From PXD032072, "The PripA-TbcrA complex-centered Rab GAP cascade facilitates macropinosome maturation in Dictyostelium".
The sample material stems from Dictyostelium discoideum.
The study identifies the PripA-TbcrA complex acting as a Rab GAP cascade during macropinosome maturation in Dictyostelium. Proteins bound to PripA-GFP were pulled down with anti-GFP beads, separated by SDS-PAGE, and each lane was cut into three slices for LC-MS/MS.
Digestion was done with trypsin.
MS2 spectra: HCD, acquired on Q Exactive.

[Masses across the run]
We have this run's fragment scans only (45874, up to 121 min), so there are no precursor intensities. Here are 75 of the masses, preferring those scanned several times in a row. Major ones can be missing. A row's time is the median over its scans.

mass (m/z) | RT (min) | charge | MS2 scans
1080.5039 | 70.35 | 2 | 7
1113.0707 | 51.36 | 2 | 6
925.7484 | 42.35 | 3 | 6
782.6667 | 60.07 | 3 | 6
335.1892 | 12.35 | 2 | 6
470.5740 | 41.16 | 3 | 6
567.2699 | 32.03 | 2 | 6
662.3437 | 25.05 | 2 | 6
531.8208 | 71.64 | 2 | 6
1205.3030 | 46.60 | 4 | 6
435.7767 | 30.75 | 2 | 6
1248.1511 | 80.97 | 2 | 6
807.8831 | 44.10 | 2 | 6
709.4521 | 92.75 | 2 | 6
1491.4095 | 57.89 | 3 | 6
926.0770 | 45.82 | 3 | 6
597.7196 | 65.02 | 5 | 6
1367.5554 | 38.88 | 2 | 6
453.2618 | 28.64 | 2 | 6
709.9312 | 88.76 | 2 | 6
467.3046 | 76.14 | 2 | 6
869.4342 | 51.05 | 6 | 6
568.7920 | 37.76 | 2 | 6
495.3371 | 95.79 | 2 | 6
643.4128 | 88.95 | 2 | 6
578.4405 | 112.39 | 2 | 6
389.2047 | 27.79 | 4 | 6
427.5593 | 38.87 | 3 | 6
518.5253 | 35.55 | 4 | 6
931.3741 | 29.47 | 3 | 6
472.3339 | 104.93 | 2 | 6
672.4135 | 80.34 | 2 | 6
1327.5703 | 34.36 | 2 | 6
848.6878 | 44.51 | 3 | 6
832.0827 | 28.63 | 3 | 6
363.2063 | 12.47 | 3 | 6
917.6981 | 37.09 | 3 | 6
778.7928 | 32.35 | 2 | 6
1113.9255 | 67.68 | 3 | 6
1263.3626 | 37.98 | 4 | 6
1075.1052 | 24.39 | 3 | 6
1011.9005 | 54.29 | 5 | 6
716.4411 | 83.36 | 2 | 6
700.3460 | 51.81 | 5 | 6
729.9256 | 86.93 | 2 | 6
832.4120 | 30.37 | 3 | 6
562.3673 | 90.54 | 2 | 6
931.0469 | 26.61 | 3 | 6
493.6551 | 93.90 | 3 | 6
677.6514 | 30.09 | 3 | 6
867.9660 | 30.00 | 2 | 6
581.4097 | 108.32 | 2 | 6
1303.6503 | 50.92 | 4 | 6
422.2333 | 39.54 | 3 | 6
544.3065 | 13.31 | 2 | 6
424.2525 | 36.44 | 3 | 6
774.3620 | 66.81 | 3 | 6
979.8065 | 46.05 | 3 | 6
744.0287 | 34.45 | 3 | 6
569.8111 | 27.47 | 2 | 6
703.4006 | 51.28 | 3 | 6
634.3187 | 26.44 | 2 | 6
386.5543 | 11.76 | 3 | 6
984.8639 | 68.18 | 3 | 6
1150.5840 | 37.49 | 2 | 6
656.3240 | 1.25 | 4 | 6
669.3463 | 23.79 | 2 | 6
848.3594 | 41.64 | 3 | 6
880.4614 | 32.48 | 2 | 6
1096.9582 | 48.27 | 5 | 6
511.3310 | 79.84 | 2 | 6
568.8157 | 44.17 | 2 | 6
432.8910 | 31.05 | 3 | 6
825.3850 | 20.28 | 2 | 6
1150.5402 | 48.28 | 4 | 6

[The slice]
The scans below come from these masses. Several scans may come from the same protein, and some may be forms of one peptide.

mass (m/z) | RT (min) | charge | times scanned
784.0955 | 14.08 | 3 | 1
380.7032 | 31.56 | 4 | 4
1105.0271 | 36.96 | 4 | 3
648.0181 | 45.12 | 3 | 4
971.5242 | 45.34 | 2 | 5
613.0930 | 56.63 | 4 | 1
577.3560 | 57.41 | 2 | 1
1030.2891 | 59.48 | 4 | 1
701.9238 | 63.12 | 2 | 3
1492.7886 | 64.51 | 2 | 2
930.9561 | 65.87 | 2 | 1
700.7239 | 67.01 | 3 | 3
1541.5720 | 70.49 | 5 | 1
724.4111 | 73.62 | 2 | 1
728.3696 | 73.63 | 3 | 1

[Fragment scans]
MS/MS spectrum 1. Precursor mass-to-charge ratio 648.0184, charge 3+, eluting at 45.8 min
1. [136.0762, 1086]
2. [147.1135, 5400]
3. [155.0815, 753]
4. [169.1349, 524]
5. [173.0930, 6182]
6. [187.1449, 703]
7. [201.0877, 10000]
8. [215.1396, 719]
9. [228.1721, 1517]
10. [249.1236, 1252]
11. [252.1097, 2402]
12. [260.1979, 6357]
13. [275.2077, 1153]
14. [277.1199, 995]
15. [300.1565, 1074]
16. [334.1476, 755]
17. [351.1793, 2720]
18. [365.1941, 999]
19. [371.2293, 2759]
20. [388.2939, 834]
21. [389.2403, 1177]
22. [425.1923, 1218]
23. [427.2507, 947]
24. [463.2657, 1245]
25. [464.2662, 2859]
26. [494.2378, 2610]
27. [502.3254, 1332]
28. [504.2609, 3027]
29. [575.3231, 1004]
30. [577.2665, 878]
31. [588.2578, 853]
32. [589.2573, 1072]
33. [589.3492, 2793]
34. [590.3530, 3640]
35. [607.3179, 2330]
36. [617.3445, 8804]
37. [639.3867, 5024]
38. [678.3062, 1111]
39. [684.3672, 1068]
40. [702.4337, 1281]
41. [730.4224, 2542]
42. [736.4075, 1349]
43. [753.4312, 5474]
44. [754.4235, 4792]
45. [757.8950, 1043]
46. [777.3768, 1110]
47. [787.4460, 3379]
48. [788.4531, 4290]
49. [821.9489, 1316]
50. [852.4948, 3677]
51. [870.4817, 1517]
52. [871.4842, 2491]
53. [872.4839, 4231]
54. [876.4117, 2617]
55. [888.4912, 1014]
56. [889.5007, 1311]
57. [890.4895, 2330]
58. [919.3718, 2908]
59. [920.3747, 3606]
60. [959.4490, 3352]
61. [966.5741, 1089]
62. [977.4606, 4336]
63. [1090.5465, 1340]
Interpretation: AEVKFEGDTLVNHIELK
Chance of being right: 75%
Assignments: b2 at 201.0877, y2 at 260.1979, a2 at 173.0930, y6 at 753.4312, y1 at 147.1135, y5 at 639.3867, b9 at 977.4606, y7 at 852.4948, b9-H2O at 959.4490, int(LVNH) at 464.2662, y3-H2O at 371.2293, int(VNH) at 351.1793, b8 at 876.4117, int(NHIE) at 494.2378, y15(2+) at 871.4842, int(NH) at 252.1097, int(VK) at 228.1721, y6-NH3 at 736.4075, b10 at 1090.5465, y4 at 502.3254, y14(2+) at 821.9489, int(FE-CO) at 249.1236, y3 at 389.2403, b3 at 300.1565, y12(2+) at 684.3672, y13(2+) at 757.8950, b5 at 575.3231, int(NHI) at 365.1941, int(FE) at 277.1199, int(TL) at 215.1396, int(TL-CO) at 187.1449

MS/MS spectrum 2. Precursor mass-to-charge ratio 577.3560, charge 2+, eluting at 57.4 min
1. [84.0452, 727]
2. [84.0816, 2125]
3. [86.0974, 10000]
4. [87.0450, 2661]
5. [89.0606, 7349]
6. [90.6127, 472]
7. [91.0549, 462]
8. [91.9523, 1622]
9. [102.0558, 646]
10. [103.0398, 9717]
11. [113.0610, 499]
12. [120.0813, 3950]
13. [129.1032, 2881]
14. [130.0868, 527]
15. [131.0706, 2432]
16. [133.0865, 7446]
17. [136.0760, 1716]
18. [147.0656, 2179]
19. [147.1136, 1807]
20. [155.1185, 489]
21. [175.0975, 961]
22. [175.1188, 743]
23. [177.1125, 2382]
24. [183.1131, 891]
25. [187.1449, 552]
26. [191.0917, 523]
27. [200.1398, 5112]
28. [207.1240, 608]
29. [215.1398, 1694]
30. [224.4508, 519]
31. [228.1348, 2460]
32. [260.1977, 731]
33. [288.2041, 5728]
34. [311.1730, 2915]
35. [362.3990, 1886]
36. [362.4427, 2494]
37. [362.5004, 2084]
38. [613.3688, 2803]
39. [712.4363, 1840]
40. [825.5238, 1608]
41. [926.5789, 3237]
Interpretation: NLTIVPIDLR
Chance of being right: 95%
Assignments: L/I immonium at 86.0974, y2 at 288.2041, a2 at 200.1398, y8 at 926.5789, b3-H2O at 311.1730, y5 at 613.3688, b2 at 228.1348, y6 at 712.4363, y7 at 825.5238, y1 at 175.1188

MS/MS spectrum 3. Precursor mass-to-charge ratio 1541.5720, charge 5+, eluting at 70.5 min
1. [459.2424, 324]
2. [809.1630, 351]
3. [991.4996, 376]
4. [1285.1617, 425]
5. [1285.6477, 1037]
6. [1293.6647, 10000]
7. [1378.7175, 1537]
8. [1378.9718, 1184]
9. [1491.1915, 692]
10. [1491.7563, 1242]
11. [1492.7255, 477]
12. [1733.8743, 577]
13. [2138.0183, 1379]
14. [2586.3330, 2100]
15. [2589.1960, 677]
Interpretation: no reliable match

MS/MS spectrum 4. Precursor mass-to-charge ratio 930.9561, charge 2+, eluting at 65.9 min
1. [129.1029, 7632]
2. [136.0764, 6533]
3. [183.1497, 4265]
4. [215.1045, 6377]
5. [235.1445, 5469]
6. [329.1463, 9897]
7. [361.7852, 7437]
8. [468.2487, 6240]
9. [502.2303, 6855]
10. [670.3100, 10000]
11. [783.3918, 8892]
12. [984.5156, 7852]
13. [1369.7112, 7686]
Interpretation: VDNYGELSSILSDYTGK
Chance of being right: 90%
Assignments: y6 at 670.3100, b3 at 329.1463, y7 at 783.3918, y13 at 1369.7112, y1-H2O at 129.1029, Y immonium at 136.0764, b2 at 215.1045, y4 at 468.2487

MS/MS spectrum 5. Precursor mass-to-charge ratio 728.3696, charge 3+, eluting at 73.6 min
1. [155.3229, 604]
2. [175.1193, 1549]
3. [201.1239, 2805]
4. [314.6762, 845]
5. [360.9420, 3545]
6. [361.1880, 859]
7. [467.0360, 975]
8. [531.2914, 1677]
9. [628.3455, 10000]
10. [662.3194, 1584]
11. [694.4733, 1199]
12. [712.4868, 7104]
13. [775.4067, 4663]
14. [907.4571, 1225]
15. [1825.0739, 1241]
Interpretation: DLYGNVVLSGGTTMFPGIADR
Chance of being right: 55%
Next best: DLYGNVLLSGGSTMFPGIADR [35%]
Assignments, taking the likeliest candidate: y6 at 628.3455, a2 at 201.1239, y5 at 531.2914, b6 at 662.3194, y1 at 175.1193, y3 at 361.1880, y6(2+) at 314.6762

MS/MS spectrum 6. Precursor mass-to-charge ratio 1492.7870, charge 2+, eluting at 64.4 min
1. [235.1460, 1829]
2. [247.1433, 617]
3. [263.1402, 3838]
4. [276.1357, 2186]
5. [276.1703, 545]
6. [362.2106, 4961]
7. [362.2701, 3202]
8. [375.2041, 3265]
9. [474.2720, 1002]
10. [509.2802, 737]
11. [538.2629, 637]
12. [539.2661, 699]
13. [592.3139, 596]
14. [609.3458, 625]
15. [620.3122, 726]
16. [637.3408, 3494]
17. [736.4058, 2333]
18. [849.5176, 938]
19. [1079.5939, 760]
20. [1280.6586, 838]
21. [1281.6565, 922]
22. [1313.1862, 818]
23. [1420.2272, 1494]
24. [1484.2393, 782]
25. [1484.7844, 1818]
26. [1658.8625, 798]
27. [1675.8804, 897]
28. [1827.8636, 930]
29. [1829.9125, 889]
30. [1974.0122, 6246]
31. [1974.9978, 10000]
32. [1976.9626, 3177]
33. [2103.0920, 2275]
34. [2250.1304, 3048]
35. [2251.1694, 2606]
Interpretation: no confident match

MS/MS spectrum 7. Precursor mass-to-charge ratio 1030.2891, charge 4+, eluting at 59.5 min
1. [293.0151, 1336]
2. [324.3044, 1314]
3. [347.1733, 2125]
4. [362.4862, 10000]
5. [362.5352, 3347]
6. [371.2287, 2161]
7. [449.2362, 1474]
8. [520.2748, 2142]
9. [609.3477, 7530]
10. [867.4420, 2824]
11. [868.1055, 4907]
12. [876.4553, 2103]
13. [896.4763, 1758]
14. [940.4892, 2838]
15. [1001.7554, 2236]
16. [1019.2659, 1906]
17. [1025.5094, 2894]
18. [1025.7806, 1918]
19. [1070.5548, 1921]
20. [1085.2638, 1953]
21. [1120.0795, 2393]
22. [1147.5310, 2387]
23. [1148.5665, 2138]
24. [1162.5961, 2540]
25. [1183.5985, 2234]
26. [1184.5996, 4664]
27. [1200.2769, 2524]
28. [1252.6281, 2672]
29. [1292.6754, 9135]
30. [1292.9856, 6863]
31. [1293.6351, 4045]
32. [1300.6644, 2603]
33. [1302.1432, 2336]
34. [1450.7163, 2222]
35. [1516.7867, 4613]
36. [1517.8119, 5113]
Interpretation: none found

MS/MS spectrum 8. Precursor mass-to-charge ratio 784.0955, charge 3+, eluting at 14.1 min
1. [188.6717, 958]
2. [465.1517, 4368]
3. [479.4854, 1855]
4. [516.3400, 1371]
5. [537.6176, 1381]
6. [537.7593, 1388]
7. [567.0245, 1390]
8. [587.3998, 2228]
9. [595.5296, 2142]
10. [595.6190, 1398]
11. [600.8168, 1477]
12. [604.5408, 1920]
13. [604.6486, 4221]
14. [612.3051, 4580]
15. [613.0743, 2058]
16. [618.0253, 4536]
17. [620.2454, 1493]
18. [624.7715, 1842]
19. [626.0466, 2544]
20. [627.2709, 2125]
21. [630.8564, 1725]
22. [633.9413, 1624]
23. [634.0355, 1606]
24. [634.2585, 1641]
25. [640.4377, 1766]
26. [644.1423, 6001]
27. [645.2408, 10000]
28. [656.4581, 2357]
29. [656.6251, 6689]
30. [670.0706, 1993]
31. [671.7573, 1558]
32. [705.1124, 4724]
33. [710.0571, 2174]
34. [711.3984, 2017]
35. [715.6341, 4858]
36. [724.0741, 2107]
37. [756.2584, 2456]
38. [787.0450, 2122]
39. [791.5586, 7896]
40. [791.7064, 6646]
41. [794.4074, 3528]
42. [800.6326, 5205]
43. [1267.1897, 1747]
Interpretation: unassigned

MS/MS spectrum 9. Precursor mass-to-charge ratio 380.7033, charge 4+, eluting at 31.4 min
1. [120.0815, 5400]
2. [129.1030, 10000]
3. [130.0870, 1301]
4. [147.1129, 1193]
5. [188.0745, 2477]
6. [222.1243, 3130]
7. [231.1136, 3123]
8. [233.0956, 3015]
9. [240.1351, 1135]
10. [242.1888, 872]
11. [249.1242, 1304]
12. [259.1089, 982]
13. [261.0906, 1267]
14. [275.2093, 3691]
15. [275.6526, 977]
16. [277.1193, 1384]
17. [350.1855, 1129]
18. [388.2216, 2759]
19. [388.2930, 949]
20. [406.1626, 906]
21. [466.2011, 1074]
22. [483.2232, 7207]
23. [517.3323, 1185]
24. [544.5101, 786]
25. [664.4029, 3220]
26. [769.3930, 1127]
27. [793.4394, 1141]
Interpretation: no reliable match

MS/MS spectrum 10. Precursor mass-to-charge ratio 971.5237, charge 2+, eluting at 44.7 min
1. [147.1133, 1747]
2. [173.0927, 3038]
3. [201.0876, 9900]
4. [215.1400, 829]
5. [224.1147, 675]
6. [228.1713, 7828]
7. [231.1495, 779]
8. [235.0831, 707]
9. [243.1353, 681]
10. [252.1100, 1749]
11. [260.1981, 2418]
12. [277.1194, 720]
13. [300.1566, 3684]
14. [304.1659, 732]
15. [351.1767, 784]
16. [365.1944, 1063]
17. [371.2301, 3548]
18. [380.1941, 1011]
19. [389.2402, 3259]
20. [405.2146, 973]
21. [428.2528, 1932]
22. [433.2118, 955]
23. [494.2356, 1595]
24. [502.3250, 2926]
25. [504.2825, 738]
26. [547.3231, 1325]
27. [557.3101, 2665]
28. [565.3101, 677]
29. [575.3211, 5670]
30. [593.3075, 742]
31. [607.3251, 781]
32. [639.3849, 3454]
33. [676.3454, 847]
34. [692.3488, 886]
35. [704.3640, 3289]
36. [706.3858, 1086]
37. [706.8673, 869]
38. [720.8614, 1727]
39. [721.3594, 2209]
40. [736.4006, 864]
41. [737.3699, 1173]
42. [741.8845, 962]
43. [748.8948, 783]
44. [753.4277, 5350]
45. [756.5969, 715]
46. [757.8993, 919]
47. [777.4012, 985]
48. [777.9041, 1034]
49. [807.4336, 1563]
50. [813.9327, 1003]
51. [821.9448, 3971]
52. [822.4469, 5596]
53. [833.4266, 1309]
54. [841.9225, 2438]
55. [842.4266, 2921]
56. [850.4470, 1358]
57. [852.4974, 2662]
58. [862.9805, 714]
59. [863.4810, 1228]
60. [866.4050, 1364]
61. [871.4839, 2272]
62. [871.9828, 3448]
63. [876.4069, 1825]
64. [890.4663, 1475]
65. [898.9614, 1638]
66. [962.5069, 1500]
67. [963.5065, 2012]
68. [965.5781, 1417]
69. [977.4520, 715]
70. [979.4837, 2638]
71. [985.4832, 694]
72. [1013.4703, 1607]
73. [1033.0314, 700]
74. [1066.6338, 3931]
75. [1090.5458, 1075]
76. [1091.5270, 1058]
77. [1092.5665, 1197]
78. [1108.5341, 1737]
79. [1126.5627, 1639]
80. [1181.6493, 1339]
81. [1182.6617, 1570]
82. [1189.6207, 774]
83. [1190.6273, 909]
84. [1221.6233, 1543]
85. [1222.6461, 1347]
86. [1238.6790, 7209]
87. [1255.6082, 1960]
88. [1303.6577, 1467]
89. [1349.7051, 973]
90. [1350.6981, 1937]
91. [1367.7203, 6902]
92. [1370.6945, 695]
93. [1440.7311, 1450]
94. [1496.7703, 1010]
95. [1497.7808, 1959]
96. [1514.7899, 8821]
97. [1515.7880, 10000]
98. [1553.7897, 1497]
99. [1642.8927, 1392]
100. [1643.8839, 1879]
Interpretation: AEVKFEGDTLVNHIELK
Chance of being right: 75%
Assignments: y13 isotope at 1515.7880, b2 at 201.0876, y13 at 1514.7899, int(VK) at 228.1713, y11 at 1238.6790, y12 at 1367.7203, b5 at 575.3211, y14(2+) isotope at 822.4469, y6 at 753.4277, y14(2+) at 821.9448, y9 at 1066.6338, b3 at 300.1566, y3-H2O at 371.2301, y5 at 639.3849, y15(2+) isotope at 871.9828, b6 at 704.3640, y3 at 389.2402, a2 at 173.0927, y4 at 502.3250, b15(2+) isotope at 842.4266, b5-H2O at 557.3101, y7 at 852.4974, b15(2+) at 841.9225, y2 at 260.1981, y15(2+) at 871.4839, b13(2+) isotope at 721.3594, y12-NH3 at 1350.6981, b4 at 428.2528, y14 isotope at 1643.8839, b8 at 876.4069, int(NH) at 252.1100, y1 at 147.1133, b13(2+) at 720.8614, int(NHIE) at 494.2356, y10 isotope at 1182.6617, prec-H2O(2+) at 962.5069, b14 at 1553.7897, b12 at 1303.6577, y8 at 965.5781, y14 at 1642.8927, y10 at 1181.6493, a5 at 547.3231, b10 at 1090.5458, int(NHI) at 365.1944, b14(2+) isotope at 777.9041, int(HIE) at 380.1941, y13-H2O at 1496.7703, b14(2+) at 777.4012, int(KFE) at 405.2146, y12-H2O at 1349.7051, y13(2+) at 757.8993, b11 isotope at 1190.6273, y6-NH3 at 736.4006, int(TL) at 215.1400, int(VNH) at 351.1767, y13-H2O(2+) at 748.8948, b11 at 1189.6207, int(EVKF) at 504.2825, int(FE) at 277.1194, b9 at 977.4520, int(IE) at 243.1353, int(NH-CO) at 224.1147

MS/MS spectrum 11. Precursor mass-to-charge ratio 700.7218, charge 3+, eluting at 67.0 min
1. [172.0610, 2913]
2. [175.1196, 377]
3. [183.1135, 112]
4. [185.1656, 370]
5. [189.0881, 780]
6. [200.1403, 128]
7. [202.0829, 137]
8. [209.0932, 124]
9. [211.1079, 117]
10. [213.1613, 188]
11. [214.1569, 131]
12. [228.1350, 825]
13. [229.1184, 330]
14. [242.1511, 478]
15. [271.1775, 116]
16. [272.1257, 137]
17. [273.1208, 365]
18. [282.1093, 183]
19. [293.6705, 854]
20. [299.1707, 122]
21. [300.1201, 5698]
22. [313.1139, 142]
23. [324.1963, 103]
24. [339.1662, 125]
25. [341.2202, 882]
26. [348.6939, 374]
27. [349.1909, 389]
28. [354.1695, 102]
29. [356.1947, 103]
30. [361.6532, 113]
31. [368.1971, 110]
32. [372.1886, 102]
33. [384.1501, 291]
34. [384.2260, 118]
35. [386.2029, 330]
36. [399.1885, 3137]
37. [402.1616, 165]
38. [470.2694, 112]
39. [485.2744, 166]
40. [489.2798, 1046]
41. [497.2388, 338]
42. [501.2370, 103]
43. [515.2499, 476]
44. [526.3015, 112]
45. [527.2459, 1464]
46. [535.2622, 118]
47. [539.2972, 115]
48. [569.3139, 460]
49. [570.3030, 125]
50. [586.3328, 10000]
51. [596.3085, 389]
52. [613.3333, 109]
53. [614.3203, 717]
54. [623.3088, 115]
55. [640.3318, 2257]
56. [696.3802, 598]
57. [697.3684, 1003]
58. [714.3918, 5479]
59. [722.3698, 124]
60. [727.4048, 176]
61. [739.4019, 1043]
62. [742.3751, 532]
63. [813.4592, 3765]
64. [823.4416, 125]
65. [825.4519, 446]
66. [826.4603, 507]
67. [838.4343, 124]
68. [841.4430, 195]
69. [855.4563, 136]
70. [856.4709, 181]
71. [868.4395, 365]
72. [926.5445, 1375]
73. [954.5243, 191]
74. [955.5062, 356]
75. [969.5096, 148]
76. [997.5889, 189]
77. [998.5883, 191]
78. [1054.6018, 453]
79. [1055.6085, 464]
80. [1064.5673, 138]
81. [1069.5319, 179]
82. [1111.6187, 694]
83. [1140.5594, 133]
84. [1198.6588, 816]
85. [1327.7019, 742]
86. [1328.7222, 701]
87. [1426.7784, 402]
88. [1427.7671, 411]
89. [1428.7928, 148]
Interpretation: unidentified

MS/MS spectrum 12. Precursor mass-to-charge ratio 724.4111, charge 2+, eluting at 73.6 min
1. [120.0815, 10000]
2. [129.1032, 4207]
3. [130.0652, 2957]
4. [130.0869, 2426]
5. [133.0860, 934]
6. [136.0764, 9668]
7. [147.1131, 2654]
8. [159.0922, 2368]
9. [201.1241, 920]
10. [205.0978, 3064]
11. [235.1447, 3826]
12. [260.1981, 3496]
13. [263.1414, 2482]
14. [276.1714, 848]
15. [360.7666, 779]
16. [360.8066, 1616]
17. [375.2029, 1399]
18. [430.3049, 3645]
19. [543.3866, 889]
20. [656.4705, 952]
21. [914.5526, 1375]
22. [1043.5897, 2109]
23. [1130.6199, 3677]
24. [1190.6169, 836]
Interpretation: FGLSEEELLGLLK
Chance of being right: 99%
Assignments: F immonium at 120.0815, y1-H2O at 129.1032, y10 at 1130.6199, y4 at 430.3049, y2 at 260.1981, b2 at 205.0978, y1 at 147.1131, y1-NH3 at 130.0869, y9 at 1043.5897, y8 at 914.5526, y6 at 656.4705, int(LS) at 201.1241, y5 at 543.3866

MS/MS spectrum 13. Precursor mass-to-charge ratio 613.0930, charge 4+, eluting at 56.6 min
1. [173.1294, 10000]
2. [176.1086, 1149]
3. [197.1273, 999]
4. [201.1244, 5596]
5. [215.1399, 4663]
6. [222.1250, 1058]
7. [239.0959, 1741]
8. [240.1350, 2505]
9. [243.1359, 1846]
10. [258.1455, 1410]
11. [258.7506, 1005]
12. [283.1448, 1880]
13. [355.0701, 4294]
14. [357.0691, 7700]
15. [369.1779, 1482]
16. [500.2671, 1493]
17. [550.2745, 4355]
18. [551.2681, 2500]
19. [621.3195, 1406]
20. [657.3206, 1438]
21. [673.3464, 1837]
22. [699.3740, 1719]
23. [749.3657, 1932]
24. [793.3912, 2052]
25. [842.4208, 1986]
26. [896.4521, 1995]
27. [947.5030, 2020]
Interpretation: unknown

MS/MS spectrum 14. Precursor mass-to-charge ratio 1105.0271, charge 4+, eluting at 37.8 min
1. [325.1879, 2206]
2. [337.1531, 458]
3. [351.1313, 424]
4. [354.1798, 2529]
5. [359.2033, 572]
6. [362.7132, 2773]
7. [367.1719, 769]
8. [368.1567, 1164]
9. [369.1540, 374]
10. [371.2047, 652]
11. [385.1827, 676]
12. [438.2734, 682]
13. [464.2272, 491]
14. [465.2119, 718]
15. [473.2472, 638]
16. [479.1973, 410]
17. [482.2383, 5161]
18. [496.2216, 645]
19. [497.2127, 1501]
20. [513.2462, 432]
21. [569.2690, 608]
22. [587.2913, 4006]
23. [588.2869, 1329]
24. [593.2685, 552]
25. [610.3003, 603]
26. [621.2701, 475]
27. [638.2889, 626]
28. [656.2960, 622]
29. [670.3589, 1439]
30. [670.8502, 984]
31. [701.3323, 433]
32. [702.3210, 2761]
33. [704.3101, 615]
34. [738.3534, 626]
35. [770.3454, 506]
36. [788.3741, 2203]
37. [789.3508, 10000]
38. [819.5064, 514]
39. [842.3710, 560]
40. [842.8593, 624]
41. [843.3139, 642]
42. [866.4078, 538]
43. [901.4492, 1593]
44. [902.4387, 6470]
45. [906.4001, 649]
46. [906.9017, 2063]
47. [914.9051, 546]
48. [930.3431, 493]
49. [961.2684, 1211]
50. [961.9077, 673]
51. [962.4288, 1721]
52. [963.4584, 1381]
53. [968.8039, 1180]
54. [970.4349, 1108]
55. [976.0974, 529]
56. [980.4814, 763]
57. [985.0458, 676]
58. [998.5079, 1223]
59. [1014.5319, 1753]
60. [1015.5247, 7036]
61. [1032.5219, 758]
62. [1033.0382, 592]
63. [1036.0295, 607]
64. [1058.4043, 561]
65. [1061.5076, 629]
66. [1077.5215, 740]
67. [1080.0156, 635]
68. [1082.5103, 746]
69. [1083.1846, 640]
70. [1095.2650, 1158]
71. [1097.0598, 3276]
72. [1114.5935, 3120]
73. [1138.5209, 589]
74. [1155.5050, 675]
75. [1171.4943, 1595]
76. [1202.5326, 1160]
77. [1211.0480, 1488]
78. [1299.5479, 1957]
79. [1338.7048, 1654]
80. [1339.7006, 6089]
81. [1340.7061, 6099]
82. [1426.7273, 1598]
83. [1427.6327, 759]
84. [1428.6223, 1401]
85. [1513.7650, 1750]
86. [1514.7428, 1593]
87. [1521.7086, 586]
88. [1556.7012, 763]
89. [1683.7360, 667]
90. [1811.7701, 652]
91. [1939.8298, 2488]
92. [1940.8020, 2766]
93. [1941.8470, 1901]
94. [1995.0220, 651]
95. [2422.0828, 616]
Interpretation: no reliable match

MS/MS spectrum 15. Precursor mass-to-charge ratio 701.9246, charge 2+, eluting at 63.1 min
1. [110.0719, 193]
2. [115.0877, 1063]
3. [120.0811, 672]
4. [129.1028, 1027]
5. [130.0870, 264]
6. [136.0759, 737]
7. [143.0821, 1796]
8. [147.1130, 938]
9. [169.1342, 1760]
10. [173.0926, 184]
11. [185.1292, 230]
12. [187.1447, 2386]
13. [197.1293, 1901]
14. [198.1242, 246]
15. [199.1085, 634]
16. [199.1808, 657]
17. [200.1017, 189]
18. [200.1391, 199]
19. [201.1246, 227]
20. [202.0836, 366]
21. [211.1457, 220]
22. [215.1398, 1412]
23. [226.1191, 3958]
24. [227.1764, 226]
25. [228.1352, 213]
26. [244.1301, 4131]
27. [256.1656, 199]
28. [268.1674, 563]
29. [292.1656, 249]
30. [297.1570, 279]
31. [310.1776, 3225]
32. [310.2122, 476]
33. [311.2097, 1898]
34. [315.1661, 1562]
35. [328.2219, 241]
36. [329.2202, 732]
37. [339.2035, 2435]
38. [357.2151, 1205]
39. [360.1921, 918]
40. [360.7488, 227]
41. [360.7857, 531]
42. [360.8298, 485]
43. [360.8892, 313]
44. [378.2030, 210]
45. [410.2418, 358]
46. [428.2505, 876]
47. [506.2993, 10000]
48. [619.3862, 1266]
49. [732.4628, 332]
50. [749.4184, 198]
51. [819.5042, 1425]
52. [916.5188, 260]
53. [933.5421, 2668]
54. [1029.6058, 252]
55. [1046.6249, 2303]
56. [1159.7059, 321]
Interpretation: AATILNSLLPVYK
Chance of being right: 75%
Assignments: y4 at 506.2993, b3 at 244.1301, b3-H2O at 226.1191, y2 at 310.1776, y8 at 933.5421, b4-H2O at 339.2035, int(TI-CO) at 187.1447, y9 at 1046.6249, int(PV) at 197.1293, b2 at 143.0821, int(PV-CO) at 169.1342, int(LNS) at 315.1661, y7 at 819.5042, int(TI) at 215.1398, y5 at 619.3862, b4 at 357.2151, a2 at 115.0877, y1-H2O at 129.1028, y1 at 147.1130, int(PVY) at 360.1921, int(ILNS) at 428.2505, Y immonium at 136.0759, a4 at 329.2202, int(IL-CO) at 199.1808, int(LPV) at 310.2122, int(NS) at 202.0836, y6 at 732.4628, y10 at 1159.7059, int(LNS-H2O) at 297.1570, y1-NH3 at 130.0870, y8-NH3 at 916.5188, y9-NH3 at 1029.6058, y2-H2O at 292.1656, int(TIL) at 328.2219, int(SL) at 201.1246, int(IL) at 227.1764, int(LP) at 211.1457, int(LN) at 228.1352, int(LN-CO) at 200.1391, int(AT) at 173.0926

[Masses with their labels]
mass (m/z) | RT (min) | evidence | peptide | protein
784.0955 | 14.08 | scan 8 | unknown | -
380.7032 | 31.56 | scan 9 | unknown | -
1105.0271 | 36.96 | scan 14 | unknown | -
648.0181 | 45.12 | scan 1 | AEVKFEGDTLVNHIELK (uncertain) | -
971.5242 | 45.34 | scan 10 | AEVKFEGDTLVNHIELK (uncertain) | -
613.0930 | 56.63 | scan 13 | unknown | -
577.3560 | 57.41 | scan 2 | NLTIVPIDLR | NACHT domain-containing protein (Q54CE3)
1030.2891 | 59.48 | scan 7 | unknown | -
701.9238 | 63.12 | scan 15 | AATILNSLLPVYK (uncertain) | -
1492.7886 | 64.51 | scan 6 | unknown | -
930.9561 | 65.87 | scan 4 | VDNYGELSSILSDYTGK | NACHT domain-containing protein (Q54CE3)
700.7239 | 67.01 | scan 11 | unknown | -
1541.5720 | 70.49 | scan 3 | unknown | -
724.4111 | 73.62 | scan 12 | FGLSEEELLGLLK | NACHT domain-containing protein (Q54CE3)
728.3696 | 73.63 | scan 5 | DLYGNVVLSGGTTMFPGIADR (uncertain) | act1 (or a close relative), if the peptide is right

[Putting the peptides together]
- Scans 2, 4 and 12: 3 peptides of NACHT domain-containing protein (DDB_G0293032, Q54CE3). These scans cover residues 192-201, 673-685 and 1532-1548 of its 1565 residues.